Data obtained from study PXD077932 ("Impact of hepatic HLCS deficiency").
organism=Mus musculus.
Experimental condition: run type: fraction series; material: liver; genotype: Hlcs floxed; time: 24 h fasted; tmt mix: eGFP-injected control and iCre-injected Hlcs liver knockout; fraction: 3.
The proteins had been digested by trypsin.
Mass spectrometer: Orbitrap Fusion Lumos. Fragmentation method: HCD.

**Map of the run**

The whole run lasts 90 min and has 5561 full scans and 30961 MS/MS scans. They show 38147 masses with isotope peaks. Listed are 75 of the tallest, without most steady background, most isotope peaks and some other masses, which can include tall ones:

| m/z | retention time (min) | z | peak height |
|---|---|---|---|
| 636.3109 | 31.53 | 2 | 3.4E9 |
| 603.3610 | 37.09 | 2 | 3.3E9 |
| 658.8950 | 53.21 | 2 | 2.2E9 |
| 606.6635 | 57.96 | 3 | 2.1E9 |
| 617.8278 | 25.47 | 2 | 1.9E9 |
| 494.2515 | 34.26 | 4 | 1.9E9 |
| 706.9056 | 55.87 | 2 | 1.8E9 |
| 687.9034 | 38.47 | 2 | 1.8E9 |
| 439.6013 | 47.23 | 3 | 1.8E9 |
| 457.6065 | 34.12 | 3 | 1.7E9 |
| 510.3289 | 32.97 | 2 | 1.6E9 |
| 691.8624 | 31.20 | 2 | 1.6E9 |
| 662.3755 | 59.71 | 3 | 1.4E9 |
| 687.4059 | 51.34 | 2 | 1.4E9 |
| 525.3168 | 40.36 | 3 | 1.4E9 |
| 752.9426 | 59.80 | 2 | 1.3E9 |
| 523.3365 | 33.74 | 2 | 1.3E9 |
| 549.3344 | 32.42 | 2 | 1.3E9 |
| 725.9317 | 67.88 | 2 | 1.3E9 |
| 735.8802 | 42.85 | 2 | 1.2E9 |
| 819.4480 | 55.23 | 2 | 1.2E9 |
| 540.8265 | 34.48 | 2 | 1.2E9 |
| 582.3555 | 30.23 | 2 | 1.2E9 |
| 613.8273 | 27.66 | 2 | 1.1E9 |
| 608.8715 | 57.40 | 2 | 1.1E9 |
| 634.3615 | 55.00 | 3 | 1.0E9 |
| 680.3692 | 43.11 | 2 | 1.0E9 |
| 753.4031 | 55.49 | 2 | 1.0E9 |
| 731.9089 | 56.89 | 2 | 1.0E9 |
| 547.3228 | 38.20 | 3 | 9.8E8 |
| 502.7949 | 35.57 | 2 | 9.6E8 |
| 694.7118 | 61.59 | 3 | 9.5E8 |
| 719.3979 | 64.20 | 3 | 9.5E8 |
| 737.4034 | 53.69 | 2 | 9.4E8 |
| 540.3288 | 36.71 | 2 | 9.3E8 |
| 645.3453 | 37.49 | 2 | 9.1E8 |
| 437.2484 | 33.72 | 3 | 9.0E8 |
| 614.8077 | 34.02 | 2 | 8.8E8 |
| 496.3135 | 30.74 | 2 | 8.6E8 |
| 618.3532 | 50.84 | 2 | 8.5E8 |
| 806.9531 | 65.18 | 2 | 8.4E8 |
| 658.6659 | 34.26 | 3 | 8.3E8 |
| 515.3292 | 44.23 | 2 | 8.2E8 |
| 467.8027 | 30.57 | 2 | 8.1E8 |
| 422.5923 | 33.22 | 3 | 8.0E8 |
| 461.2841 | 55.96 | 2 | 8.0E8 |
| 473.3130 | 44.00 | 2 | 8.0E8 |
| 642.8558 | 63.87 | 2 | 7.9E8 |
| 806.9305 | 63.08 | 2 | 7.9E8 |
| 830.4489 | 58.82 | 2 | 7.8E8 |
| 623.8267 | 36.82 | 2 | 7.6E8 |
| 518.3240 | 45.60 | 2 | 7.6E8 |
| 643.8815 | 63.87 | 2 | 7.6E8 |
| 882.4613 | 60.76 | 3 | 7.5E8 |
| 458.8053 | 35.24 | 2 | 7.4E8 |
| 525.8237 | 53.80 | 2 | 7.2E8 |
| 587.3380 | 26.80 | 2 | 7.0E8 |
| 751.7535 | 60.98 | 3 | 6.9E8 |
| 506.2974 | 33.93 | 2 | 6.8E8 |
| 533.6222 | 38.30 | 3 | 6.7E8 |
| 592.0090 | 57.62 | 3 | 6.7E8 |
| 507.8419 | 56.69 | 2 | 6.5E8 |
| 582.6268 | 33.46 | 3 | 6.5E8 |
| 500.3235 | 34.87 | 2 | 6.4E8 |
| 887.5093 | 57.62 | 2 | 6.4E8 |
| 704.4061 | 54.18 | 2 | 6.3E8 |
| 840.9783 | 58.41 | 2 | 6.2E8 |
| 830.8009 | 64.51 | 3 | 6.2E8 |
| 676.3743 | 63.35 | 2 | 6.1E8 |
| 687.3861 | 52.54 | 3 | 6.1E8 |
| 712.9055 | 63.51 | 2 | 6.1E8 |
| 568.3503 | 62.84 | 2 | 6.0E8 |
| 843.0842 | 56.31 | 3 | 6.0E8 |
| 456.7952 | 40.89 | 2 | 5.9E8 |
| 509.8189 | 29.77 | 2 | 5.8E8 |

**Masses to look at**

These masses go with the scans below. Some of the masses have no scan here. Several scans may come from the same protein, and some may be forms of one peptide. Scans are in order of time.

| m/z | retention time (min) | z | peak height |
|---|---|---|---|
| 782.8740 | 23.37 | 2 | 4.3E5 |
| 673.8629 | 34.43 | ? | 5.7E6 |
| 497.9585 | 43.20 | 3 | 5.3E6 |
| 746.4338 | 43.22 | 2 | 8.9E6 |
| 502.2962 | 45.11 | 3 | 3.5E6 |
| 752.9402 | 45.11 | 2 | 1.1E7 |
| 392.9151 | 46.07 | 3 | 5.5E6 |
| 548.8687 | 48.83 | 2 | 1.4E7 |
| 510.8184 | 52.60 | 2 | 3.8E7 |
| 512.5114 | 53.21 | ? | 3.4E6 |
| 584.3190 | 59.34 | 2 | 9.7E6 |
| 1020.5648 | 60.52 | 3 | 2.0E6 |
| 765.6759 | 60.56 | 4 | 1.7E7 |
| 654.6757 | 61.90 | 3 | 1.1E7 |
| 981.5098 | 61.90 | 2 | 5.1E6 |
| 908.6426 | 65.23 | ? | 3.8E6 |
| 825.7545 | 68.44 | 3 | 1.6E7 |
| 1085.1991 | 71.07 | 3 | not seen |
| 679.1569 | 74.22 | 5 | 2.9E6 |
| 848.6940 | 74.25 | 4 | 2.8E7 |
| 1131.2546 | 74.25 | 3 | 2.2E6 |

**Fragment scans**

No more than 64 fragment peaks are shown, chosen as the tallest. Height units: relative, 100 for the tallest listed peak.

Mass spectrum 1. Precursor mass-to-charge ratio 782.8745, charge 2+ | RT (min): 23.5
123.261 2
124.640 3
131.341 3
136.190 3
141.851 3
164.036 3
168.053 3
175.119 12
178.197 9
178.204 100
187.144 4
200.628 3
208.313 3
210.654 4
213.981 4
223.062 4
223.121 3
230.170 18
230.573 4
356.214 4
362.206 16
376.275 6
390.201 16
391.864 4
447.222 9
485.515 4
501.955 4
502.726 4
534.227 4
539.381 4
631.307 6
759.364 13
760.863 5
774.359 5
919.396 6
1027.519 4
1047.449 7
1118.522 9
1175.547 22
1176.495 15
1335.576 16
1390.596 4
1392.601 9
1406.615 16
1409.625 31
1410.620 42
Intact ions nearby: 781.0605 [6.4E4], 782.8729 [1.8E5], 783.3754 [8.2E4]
Possible peptides: {"[TMT6plex]-C[Carbamidomethyl]GPSQC[Carbamidomethyl]QETIR": 0.99}
Explained peaks: 175.119 y1+ | 1118.522 y9+ | 1175.547 y10+ | 390.201 b1+ | 447.222 b2+ | 631.307 b4+ | 759.364 b5+ | 919.396 b6+ | 1047.449 b7+ | 1176.495 b8+ | 502.726 y8-NH3++ | 362.206 a1+ | 774.359 prec-NH3++ | 230.170 tag ion

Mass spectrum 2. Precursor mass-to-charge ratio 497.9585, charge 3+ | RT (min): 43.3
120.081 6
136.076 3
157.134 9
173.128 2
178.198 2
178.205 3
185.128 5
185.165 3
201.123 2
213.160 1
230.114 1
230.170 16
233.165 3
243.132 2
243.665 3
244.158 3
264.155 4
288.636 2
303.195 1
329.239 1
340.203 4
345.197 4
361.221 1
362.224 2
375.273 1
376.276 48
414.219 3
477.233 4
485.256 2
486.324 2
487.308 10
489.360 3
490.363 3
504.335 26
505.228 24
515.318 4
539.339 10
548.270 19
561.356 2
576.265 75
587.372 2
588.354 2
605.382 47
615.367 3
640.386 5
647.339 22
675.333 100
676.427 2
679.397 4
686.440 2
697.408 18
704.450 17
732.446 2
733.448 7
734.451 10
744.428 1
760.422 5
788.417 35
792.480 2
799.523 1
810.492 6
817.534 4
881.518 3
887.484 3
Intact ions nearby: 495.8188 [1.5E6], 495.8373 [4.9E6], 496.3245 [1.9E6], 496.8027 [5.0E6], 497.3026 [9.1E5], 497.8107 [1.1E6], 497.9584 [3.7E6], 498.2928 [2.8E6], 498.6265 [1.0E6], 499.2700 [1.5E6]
Possible peptides: {"[TMT6plex]-DC[Carbamidomethyl]AVIVTQK[TMT6plex]": 0.99}
Explained peaks: 376.276 y1+ | 504.335 y2+ | 605.382 y3+ | 303.195 y3++ | 704.450 y4+ | 817.534 y5+ | 345.197 b1+ | 505.228 b2+ | 576.265 b3+ | 675.333 b4+ | 788.417 b5+ | 887.484 b6+ | 486.324 y2-H2O+ | 487.308 y2-NH3+ | 244.158 y2-NH3++ | 587.372 y3-H2O+ | 588.354 y3-NH3+ | 686.440 y4-H2O+ | 799.523 y5-H2O+ | 477.233 a2+ | 548.270 a3+ | 647.339 a4+ | 760.422 a5+ | 173.128 int(VT-CO) | 185.165 int(VI-CO) | 201.123 int(VT) | 213.160 int(VI) | 230.114 int(TQ) | 230.170 tag ion

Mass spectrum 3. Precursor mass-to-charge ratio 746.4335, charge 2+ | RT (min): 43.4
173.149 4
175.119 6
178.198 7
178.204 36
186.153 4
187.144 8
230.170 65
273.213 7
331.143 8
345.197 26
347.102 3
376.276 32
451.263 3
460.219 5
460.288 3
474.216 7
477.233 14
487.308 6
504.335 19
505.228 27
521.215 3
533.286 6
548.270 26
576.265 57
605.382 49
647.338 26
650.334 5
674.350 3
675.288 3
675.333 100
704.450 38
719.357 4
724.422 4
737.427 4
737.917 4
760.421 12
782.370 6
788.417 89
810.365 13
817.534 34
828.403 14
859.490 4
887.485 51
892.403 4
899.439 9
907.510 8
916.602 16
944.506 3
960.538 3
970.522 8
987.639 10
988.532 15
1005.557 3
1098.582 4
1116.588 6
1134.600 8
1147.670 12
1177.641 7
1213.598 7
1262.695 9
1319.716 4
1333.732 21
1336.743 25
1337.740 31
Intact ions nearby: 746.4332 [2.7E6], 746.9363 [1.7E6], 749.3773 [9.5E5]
The same neutral mass as scan 2, in a different charge state and at about the same time. Shared peaks include that scan's b4+, b5+, b6+, y1+, y2+, y3+, y4+ and y5+.
Possible peptides: {"[TMT6plex]-DC[Carbamidomethyl]AVIVTQK[TMT6plex]": 0.99}
Explained peaks: 376.276 y1+ | 504.335 y2+ | 605.382 y3+ | 704.450 y4+ | 817.534 y5+ | 916.602 y6+ | 987.639 y7+ | 1147.670 y8+ | 345.197 b1+ | 505.228 b2+ | 576.265 b3+ | 675.333 b4+ | 788.417 b5+ | 887.485 b6+ | 988.532 b7+ | 1116.588 b8+ | 487.308 y2-NH3+ | 970.522 b7-H2O+ | 1098.582 b8-H2O+ | 477.233 a2+ | 548.270 a3+ | 647.338 a4+ | 760.421 a5+ | 859.490 a6+ | 960.538 a7+ | 737.427 prec-H2O++ | 737.917 prec-NH3++ | 331.143 int(C[Carbamidomethyl]AV) | 230.170 tag ion

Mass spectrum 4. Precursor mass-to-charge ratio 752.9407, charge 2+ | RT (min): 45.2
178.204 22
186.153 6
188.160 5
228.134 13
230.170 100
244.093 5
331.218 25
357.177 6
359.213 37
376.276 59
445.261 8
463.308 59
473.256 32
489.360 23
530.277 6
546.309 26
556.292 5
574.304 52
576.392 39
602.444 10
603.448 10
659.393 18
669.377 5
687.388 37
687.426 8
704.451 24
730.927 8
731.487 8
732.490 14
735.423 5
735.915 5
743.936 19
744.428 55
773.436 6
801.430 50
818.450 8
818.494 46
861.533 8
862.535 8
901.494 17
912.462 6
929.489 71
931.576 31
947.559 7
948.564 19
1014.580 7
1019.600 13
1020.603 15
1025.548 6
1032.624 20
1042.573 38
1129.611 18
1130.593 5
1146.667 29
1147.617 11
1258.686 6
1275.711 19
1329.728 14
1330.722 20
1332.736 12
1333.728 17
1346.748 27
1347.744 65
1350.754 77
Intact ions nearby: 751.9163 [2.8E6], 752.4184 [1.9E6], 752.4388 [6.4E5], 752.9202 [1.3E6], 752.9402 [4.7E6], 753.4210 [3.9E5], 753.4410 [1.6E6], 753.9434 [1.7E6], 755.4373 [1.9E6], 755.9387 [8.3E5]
Possible peptides: {"[TMT6plex]-ENTLNQLSK[TMT6plex]": 0.99}
Explained peaks: 376.276 y1+ | 463.308 y2+ | 576.392 y3+ | 704.451 y4+ | 818.494 y5+ | 931.576 y6+ | 1032.624 y7+ | 1146.667 y8+ | 359.213 b1+ | 473.256 b2+ | 574.304 b3+ | 687.388 b4+ | 801.430 b5+ | 929.489 b6+ | 1042.573 b7+ | 1129.611 b8+ | 687.426 y4-NH3+ | 556.292 b3-H2O+ | 669.377 b4-H2O+ | 912.462 b6-NH3+ | 1025.548 b7-NH3+ | 331.218 a1+ | 445.261 a2+ | 546.309 a3+ | 659.393 a4+ | 773.436 a5+ | 901.494 a6+ | 1014.580 a7+ | 743.936 prec-H2O++ | 744.428 prec-NH3++ | 228.134 int(LN) | 230.170 tag ion

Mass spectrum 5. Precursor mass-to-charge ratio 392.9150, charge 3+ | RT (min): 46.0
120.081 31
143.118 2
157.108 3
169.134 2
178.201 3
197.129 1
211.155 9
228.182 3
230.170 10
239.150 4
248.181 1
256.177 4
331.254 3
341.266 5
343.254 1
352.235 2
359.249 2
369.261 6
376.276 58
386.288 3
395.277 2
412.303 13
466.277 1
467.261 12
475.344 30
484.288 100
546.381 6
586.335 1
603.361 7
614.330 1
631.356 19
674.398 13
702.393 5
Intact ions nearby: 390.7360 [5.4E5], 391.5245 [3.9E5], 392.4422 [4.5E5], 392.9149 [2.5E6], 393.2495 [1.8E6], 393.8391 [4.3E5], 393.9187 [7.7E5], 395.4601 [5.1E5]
Possible peptides: {"RVIDFAVK[TMT6plex]": 0.99}
Explained peaks: 376.276 y1+ | 475.344 y2+ | 546.381 y3+ | 256.177 b2+ | 369.261 b3+ | 484.288 b4+ | 631.356 b5+ | 702.393 b6+ | 359.249 y1-NH3+ | 239.150 b2-NH3+ | 120.081 b2-NH3++ | 352.235 b3-NH3+ | 466.277 b4-H2O+ | 467.261 b4-NH3+ | 614.330 b5-NH3+ | 228.182 a2+ | 341.266 a3+ | 603.361 a5+ | 674.398 a6+ | 230.170 tag ion

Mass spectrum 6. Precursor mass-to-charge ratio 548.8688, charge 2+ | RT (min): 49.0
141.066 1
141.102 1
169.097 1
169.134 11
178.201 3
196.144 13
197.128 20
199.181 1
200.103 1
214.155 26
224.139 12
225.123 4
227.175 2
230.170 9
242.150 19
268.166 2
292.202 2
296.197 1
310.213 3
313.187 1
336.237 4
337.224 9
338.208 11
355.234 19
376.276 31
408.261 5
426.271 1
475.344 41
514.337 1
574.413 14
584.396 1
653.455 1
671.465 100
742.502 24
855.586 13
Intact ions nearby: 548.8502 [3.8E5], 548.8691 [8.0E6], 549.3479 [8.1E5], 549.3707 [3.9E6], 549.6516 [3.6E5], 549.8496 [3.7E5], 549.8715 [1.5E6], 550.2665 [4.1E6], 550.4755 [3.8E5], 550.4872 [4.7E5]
Possible peptides: {"QLLAPVVK[TMT6plex]": 0.80, "QILAPVVK[TMT6plex]": 0.20}
Explained peaks (first sequence): 376.276 y1+ | 475.344 y2+ | 574.413 y3+ | 671.465 y4+ | 336.237 y4++ | 742.502 y5+ | 855.586 y6+ | 242.150 b2+ | 355.234 b3+ | 426.271 b4+ | 653.455 y4-H2O+ | 224.139 b2-H2O+ | 225.123 b2-NH3+ | 337.224 b3-H2O+ | 338.208 b3-NH3+ | 408.261 b4-H2O+ | 214.155 a2+ | 141.102 int(AP-CO) | 169.097 int(AP) | 169.134 int(PV-CO) | 197.128 int(PV) | 199.181 int(LL-CO) | 227.175 int(LL) | 268.166 int(APV) | 296.197 int(PVV) | 230.170 tag ion

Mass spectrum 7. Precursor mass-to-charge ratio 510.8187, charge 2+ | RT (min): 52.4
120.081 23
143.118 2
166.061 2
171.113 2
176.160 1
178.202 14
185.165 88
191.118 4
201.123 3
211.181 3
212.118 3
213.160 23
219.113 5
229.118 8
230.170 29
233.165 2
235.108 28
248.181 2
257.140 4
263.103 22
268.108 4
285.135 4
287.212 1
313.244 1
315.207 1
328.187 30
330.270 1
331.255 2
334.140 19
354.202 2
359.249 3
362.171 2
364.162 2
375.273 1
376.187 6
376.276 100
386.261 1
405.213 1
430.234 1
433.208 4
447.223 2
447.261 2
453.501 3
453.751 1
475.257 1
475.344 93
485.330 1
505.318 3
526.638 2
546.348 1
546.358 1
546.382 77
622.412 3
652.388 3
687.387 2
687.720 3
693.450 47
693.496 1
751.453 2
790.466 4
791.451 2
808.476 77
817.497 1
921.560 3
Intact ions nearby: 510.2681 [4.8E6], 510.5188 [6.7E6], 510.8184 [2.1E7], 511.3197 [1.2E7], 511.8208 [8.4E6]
Relative to scan 5, the neutral mass is about 156.10 Da lighter. The peaks in common include that scan's y1+, y2+ and y3+. Shifted by that mass: that scan's b3+ to 213.160 (b2+ here), b4+ to 328.187 (b3+ here), b5+ to 475.257 (b4+ here).
Possible peptides: {"VIDFAVK[TMT6plex]": 0.99}
Explained peaks: 376.276 y1+ | 475.344 y2+ | 546.382 y3+ | 693.450 y4+ | 808.476 y5+ | 921.560 y6+ | 213.160 b2+ | 328.187 b3+ | 475.257 b4+ | 359.249 y1-NH3+ | 790.466 y5-H2O+ | 791.451 y5-NH3+ | 185.165 a2+ | 447.261 a4+ | 143.118 int(AV-CO) | 171.113 int(AV) | 191.118 int(FA-CO) | 201.123 int(ID-CO) | 219.113 int(FA) | 229.118 int(ID) | 235.108 int(DF-CO) | 263.103 int(DF) | 334.140 int(DFA) | 376.187 int(IDF) | 433.208 int(DFAV) | 447.223 int(IDFA) | 120.081 immonium F | 230.170 tag ion

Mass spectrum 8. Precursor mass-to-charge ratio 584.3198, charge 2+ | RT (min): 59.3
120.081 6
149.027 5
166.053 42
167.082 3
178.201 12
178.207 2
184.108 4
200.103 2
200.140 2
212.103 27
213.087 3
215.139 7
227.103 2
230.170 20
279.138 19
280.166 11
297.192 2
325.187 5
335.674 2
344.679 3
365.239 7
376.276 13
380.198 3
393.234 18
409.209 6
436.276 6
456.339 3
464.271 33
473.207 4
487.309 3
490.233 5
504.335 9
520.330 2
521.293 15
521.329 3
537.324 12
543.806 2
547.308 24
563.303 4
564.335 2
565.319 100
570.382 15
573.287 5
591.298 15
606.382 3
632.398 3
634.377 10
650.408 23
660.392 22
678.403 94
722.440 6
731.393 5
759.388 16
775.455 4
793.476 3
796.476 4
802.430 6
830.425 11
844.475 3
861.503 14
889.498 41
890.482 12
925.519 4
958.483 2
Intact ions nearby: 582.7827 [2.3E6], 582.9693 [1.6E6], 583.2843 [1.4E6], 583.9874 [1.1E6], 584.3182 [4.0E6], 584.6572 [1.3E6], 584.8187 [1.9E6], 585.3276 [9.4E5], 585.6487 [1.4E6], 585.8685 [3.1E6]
Possible peptides: {"[TMT6plex]-YATLPNIM[Oxidation]": 0.99}
Explained peaks: 166.053 y1+ | 279.138 y2+ | 490.233 y4+ | 393.234 b1+ | 464.271 b2+ | 565.319 b3+ | 678.403 b4+ | 775.455 b5+ | 889.498 b6+ | 215.139 y2-CH4SO+ | 473.207 y4-NH3+ | 547.308 b3-H2O+ | 660.392 b4-H2O+ | 365.239 a1+ | 436.276 a2+ | 537.324 a3+ | 650.408 a4+ | 861.503 a6+ | 184.108 int(PN-CO) | 212.103 int(PN) | 325.187 int(LPN) | 230.170 tag ion

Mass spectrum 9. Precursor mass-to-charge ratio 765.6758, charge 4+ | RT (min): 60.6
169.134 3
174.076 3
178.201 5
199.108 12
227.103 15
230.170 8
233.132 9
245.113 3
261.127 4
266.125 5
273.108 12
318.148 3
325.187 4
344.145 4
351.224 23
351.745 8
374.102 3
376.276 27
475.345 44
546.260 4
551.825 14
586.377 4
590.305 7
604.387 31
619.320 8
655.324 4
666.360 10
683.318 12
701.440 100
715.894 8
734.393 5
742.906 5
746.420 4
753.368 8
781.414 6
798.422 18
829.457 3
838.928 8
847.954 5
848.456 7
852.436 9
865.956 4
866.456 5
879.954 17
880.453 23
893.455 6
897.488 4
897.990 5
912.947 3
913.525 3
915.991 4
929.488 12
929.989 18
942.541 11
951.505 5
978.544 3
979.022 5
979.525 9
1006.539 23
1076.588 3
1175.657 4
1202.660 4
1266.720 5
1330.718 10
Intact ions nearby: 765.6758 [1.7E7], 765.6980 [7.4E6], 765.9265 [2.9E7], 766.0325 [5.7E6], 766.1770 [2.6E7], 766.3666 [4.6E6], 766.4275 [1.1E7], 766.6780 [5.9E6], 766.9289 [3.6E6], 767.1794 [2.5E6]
Possible peptides: {"M[Oxidation]IGLDHPLIPVQHQYVVTSTIPEVK[TMT6plex]": 0.99}
Explained peaks: 376.276 y1+ | 475.345 y2+ | 604.387 y3+ | 701.440 y4+ | 351.224 y4++ | 261.127 b2+ | 318.148 b3+ | 546.260 b5+ | 683.318 b6+ | 893.455 b8+ | 1006.539 b9+ | 1202.660 b11+ | 1330.718 b12+ | 734.393 b13++ | 798.422 b14++ | 879.954 b15++ | 929.488 b16++ | 979.022 b17++ | 586.377 y3-H2O+ | 619.320 b6-CH4SO+ | 829.457 b8-CH4SO+ | 942.541 b9-CH4SO+ | 1266.720 b12-CH4SO+ | 233.132 a2+ | 655.324 a6+ | 978.544 a9+ | 199.108 int(PE-CO) | 227.103 int(PE) | 266.125 int(QH) | 325.187 int(PVQ) | 590.305 int(PVQHQ) | 753.368 int(PVQHQY) | 230.170 tag ion | 880.453 b15++ 13C | 929.989 b16++ 13C | 979.525 b17++ 13C

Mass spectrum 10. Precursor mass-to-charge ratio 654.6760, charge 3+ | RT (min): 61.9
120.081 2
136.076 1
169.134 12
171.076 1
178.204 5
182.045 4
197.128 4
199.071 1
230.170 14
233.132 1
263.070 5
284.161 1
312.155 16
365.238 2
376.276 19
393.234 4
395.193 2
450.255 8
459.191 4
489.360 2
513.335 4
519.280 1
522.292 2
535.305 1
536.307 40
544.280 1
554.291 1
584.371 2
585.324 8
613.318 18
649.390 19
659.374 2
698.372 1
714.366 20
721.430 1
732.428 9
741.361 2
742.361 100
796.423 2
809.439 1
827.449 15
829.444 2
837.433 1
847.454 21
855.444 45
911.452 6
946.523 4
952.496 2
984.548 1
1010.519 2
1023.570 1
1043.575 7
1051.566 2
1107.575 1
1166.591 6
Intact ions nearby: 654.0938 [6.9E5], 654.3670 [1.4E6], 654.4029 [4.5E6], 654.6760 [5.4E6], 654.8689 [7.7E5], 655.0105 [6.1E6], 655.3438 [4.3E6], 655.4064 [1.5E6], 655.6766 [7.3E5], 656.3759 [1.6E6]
Possible peptides: {"[TMT6plex]-YGYEIPVDM[Oxidation]LC[Carbamidomethyl]K[TMT6plex]": 0.99}
Explained peaks: 376.276 y1+ | 536.307 y2+ | 649.390 y3+ | 796.423 y4+ | 911.452 y5+ | 1010.519 y6+ | 1107.575 y7+ | 554.291 y7++ | 393.234 b1+ | 450.255 b2+ | 613.318 b3+ | 742.361 b4+ | 855.444 b5+ | 952.496 b6+ | 1051.566 b7+ | 1166.591 b8+ | 519.280 y2-NH3+ | 732.428 y4-CH4SO+ | 847.454 y5-CH4SO+ | 946.523 y6-CH4SO+ | 1043.575 y7-CH4SO+ | 522.292 y7-CH4SO++ | 837.433 b5-H2O+ | 365.238 a1+ | 585.324 a3+ | 714.366 a4+ | 827.449 a5+ | 1023.570 a7+ | 169.134 int(PV-CO) | 197.128 int(PV) | 263.070 int(DM[Oxidation]) | 312.155 int(PVD) | 459.191 int(PVDM[Oxidation]) | 136.076 immonium Y | 230.170 tag ion

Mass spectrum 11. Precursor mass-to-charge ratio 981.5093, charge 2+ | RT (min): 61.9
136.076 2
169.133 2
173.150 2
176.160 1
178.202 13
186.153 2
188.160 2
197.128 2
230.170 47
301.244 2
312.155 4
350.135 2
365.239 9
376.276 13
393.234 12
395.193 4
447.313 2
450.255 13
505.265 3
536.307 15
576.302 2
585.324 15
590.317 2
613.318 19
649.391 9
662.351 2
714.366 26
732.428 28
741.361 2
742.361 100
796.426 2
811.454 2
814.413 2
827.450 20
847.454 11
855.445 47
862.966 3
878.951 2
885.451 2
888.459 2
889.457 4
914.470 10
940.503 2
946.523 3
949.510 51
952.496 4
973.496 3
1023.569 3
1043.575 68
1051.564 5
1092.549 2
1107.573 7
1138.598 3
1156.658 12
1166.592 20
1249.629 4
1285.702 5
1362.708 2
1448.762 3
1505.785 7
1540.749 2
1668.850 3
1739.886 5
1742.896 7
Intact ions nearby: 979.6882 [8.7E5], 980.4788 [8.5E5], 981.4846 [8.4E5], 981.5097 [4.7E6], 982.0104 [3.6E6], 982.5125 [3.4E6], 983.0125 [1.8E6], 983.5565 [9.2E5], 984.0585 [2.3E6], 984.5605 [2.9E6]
Same neutral mass as scan 10, at another charge and at about the same time. The peaks in common include scan 10's b6+, b7+, b8+, y1+, y2+, y3+, y4+ and y7+.
Possible peptides: {"[TMT6plex]-YGYEIPVDM[Oxidation]LC[Carbamidomethyl]K[TMT6plex]": 0.99}
Explained peaks: 376.276 y1+ | 536.307 y2+ | 649.391 y3+ | 796.426 y4+ | 1107.573 y7+ | 393.234 b1+ | 450.255 b2+ | 613.318 b3+ | 742.361 b4+ | 855.445 b5+ | 952.496 b6+ | 1051.564 b7+ | 1166.592 b8+ | 732.428 y4-CH4SO+ | 847.454 y5-CH4SO+ | 946.523 y6-CH4SO+ | 1043.575 y7-CH4SO+ | 1156.658 y8-CH4SO+ | 1285.702 y9-CH4SO+ | 1448.762 y10-CH4SO+ | 1505.785 y11-CH4SO+ | 1249.629 b9-CH4SO+ | 1362.708 b10-CH4SO+ | 365.239 a1+ | 585.324 a3+ | 714.366 a4+ | 827.450 a5+ | 1023.569 a7+ | 1138.598 a8+ | 949.510 prec-CH4SO++ | 169.133 int(PV-CO) | 197.128 int(PV) | 312.155 int(PVD) | 350.135 int(GYE) | 136.076 immonium Y | 230.170 tag ion

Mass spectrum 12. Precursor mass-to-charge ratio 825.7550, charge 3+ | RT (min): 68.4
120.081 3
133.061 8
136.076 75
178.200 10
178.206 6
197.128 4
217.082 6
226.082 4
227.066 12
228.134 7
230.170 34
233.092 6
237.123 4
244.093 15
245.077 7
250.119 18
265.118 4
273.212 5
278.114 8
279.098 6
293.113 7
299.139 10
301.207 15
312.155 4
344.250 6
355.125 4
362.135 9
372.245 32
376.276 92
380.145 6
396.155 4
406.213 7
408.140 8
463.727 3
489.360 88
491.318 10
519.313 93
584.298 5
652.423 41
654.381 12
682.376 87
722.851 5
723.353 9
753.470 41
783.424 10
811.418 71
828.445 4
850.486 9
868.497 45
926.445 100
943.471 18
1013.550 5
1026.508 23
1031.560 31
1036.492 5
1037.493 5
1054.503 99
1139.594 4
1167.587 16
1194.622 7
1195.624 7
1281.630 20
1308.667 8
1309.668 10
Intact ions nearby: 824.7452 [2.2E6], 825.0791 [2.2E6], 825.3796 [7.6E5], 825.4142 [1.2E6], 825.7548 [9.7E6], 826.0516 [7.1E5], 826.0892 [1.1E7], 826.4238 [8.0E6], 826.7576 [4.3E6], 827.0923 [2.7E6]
Possible peptides: {"[TMT6plex]-AAFYEDQINYYDTYIK[TMT6plex]": 0.99}
Explained peaks: 376.276 y1+ | 489.360 y2+ | 652.423 y3+ | 753.470 y4+ | 868.497 y5+ | 1031.560 y6+ | 1194.622 y7+ | 1308.667 y8+ | 301.207 b1+ | 372.245 b2+ | 519.313 b3+ | 682.376 b4+ | 811.418 b5+ | 926.445 b6+ | 1054.503 b7+ | 1167.587 b8+ | 1281.630 b9+ | 850.486 y5-H2O+ | 1013.550 y6-H2O+ | 1036.492 b7-H2O+ | 273.212 a1+ | 344.250 a2+ | 491.318 a3+ | 654.381 a4+ | 783.424 a5+ | 1026.508 a7+ | 1139.594 a8+ | 217.082 int(DT) | 227.066 int(ED-H2O) | 228.134 int(IN) | 237.123 int(TY-CO) | 244.093 int(DQ) | 245.077 int(ED) | 250.119 int(NY-CO) | 265.118 int(TY) | 278.114 int(NY) | 279.098 int(YD) | 293.113 int(YE) | 362.135 int(YDT-H2O) | 380.145 int(YDT) | 408.140 int(YED) | 120.081 immonium F | 136.076 immonium Y | 230.170 tag ion | 1037.493 b7-H2O+ 13C | 1195.624 y7+ 13C | 1309.668 y8+ 13C

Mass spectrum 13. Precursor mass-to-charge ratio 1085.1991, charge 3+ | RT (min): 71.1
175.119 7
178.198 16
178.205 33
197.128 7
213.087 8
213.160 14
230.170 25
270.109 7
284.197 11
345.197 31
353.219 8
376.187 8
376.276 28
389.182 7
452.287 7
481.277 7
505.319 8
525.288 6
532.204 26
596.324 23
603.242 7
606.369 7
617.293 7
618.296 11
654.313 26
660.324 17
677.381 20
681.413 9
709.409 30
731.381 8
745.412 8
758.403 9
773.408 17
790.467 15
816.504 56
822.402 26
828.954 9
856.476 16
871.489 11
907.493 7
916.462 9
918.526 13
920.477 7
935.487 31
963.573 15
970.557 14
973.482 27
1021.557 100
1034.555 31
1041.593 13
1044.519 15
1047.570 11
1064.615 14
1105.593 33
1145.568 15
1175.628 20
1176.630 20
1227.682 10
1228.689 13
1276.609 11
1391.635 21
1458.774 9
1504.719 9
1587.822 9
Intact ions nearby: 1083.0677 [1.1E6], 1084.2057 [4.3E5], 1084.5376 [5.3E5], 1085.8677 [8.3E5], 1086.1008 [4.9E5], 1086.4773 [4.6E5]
Possible peptides: {"[TMT6plex]-YM[Oxidation]NPAIVAPDGFDIIDMTAGGQINSNQR": 0.99}
Explained peaks: 175.119 y1+ | 618.296 y5+ | 731.381 y6+ | 916.462 y8+ | 973.482 y9+ | 1044.519 y10+ | 1145.568 y11+ | 1276.609 y12+ | 1391.635 y13+ | 1504.719 y14+ | 654.313 b3+ | 822.402 b5+ | 935.487 b6+ | 1034.555 b7+ | 1105.593 b8+ | 758.403 b5-CH4SO+ | 871.489 b6-CH4SO+ | 970.557 b7-CH4SO+ | 1041.593 b8-CH4SO+ | 907.493 a6+ | 270.109 int(PDG) | 284.197 int(AIV) | 376.187 int(FDI) | 452.287 int(PAIVA) | 532.204 int(PDGFD) | 230.170 tag ion

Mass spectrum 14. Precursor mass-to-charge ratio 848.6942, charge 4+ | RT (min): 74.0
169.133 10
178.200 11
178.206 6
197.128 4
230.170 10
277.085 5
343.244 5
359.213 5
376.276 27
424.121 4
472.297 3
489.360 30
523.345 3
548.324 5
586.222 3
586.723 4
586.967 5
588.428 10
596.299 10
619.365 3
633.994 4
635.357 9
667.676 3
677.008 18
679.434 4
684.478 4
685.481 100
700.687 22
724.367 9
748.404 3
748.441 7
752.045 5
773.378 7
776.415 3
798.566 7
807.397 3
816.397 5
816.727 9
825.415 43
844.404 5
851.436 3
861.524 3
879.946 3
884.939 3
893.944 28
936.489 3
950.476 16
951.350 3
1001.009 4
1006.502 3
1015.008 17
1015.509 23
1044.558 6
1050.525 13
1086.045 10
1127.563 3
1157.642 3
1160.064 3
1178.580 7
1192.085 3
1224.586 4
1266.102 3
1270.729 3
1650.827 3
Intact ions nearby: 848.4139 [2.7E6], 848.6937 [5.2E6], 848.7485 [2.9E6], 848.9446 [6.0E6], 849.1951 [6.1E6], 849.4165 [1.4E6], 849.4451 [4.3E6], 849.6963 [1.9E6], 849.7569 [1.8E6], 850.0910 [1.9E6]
Possible peptides: {"[TMT6plex]-ELFESDLDRISDHLEAAM[Oxidation]EM[Oxidation]IPVLK[TMT6plex]": 0.99}
Explained peaks: 376.276 y1+ | 489.360 y2+ | 588.428 y3+ | 685.481 y4+ | 343.244 y4++ | 798.566 y5+ | 359.213 b1+ | 472.297 b2+ | 619.365 b3+ | 748.404 b4+ | 950.476 b6+ | 1178.580 b8+ | 825.415 b12++ | 893.944 b13++ | 596.299 b13+++ | 633.994 b14+++ | 1015.008 b15++ | 677.008 b15+++ | 1050.525 b16++ | 700.687 b16+++ | 1086.045 b17++ | 724.367 b17+++ | 773.378 b18+++ | 816.397 b19+++ | 884.939 b13-H2O++ | 1006.502 b15-NH3++ | 169.133 int(PV-CO) | 197.128 int(PV) | 277.085 int(M[Oxidation]E) | 424.121 int(M[Oxidation]EM[Oxidation]) | 230.170 tag ion | 816.727 b19+++ 13C | 1015.509 b15++ 13C

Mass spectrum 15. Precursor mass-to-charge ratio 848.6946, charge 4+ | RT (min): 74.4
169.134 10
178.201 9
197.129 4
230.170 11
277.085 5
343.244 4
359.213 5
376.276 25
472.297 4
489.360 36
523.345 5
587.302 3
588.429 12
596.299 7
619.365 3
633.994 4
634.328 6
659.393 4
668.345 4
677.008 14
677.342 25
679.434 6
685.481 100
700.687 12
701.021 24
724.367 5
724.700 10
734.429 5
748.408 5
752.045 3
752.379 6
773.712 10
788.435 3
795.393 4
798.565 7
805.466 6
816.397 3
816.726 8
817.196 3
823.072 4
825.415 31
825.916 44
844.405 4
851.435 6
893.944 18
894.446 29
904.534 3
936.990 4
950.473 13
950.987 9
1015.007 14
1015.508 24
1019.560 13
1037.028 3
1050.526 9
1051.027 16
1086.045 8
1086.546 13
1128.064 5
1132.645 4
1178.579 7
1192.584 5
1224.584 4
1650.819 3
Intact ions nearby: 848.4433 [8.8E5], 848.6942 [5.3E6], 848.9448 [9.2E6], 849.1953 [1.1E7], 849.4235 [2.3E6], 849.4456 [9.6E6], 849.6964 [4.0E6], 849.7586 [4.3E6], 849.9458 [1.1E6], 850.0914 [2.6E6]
Same precursor as scan 14 and at about the same time. The peaks in common include that scan's b17+++, b19+++, y1+, y2+, y3+, y4+, y4++ and y5+.
Possible peptides: {"[TMT6plex]-ELFESDLDRISDHLEAAM[Oxidation]EM[Oxidation]IPVLK[TMT6plex]": 0.99}
Explained peaks: 376.276 y1+ | 489.360 y2+ | 588.429 y3+ | 685.481 y4+ | 343.244 y4++ | 798.565 y5+ | 359.213 b1+ | 472.297 b2+ | 619.365 b3+ | 748.408 b4+ | 950.473 b6+ | 1178.579 b8+ | 825.415 b12++ | 893.944 b13++ | 596.299 b13+++ | 633.994 b14+++ | 1015.007 b15++ | 677.008 b15+++ | 1050.526 b16++ | 700.687 b16+++ | 1086.045 b17++ | 724.367 b17+++ | 816.397 b19+++ | 169.134 int(PV-CO) | 197.129 int(PV) | 277.085 int(M[Oxidation]E) | 230.170 tag ion | 634.328 b14+++ 13C | 677.342 b15+++ 13C | 701.021 b16+++ 13C | 724.700 b17+++ 13C | 816.726 b19+++ 13C | 825.916 b12++ 13C | 894.446 b13++ 13C | 1015.508 b15++ 13C | 1051.027 b16++ 13C | 1086.546 b17++ 13C
Apparently also in the isolation window: [TMT6plex]-LIYDAVDIC[Carbamidomethyl]DTWEAM[Oxidation]EK[TMT6plex], 3+, precursor 849.42. Ions: 734.429 b4+ | 805.466 b5+ | 904.534 b6+ | 1019.560 b7+ | 1132.645 b8+

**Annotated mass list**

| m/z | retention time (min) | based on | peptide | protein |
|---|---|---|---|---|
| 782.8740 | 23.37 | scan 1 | [TMT6plex]-C[Carbamidomethyl]GPSQC[Carbamidomethyl]QETIR | Etfb |
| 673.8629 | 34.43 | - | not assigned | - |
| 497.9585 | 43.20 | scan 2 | [TMT6plex]-DC[Carbamidomethyl]AVIVTQK[TMT6plex] | Psma6 |
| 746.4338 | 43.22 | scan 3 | [TMT6plex]-DC[Carbamidomethyl]AVIVTQK[TMT6plex] | Psma6 |
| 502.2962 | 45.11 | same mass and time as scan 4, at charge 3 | [TMT6plex]-ENTLNQLSK[TMT6plex] | Iqgap2 |
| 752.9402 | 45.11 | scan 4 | [TMT6plex]-ENTLNQLSK[TMT6plex] | Iqgap2 |
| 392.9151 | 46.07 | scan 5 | RVIDFAVK[TMT6plex] | Etfb |
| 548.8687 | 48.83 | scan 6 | QLLAPVVK[TMT6plex] (I or L uncertain) | Iqgap2 (or a close relative) |
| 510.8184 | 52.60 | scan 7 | VIDFAVK[TMT6plex] | Etfb |
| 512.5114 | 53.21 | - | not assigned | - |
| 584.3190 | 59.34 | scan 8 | [TMT6plex]-YATLPNIM[Oxidation] | Etfb |
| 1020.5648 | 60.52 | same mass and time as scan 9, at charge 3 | M[Oxidation]IGLDHPLIPVQHQYVVTSTIPEVK[TMT6plex] | Dmgdh |
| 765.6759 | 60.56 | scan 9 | M[Oxidation]IGLDHPLIPVQHQYVVTSTIPEVK[TMT6plex] | Dmgdh |
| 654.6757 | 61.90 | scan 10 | [TMT6plex]-YGYEIPVDM[Oxidation]LC[Carbamidomethyl]K[TMT6plex] | Psma6 |
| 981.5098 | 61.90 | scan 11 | [TMT6plex]-YGYEIPVDM[Oxidation]LC[Carbamidomethyl]K[TMT6plex] | Psma6 |
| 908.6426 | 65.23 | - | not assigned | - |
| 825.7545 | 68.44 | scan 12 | [TMT6plex]-AAFYEDQINYYDTYIK[TMT6plex] | Iqgap2 |
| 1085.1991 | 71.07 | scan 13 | [TMT6plex]-YM[Oxidation]NPAIVAPDGFDIIDMTAGGQINSNQR | Iqgap2 |
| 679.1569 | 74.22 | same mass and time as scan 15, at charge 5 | [TMT6plex]-ELFESDLDRISDHLEAAM[Oxidation]EM[Oxidation]IPVLK[TMT6plex] | Dmgdh |
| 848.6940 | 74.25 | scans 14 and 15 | [TMT6plex]-ELFESDLDRISDHLEAAM[Oxidation]EM[Oxidation]IPVLK[TMT6plex] | Dmgdh |
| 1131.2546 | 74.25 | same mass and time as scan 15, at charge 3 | [TMT6plex]-ELFESDLDRISDHLEAAM[Oxidation]EM[Oxidation]IPVLK[TMT6plex] | Dmgdh |

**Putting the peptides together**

- Scans 1, 5, 7 and 8: 4 peptides of Electron transfer flavoprotein subunit beta (Etfb, Q9DCW4). These scans cover residues 12-19, 66-76 and 192-199 of its 255 residues.
- Scans 2, 3, 10 and 11: 2 peptides of Proteasome subunit alpha type-6 (Psma6, Q9QUM9). These scans cover residues 46-54 and 105-116 of its 246 residues.
- Scans 4, 6, 12 and 13: 4 peptides of Ras GTPase-activating-like protein IQGAP2 (Iqgap2, Q3UQ44). These scans cover residues 983-990, 1108-1135, 1267-1275 and 1432-1447 of its 1575 residues. 1 of the peptides could also come from a close relative.
- Scans 9, 14 and 15: 2 peptides of Dimethylglycine dehydrogenase, mitochondrial (Dmgdh, Q9DBT9). These scans cover residues 251-275 and 329-353 of its 869 residues.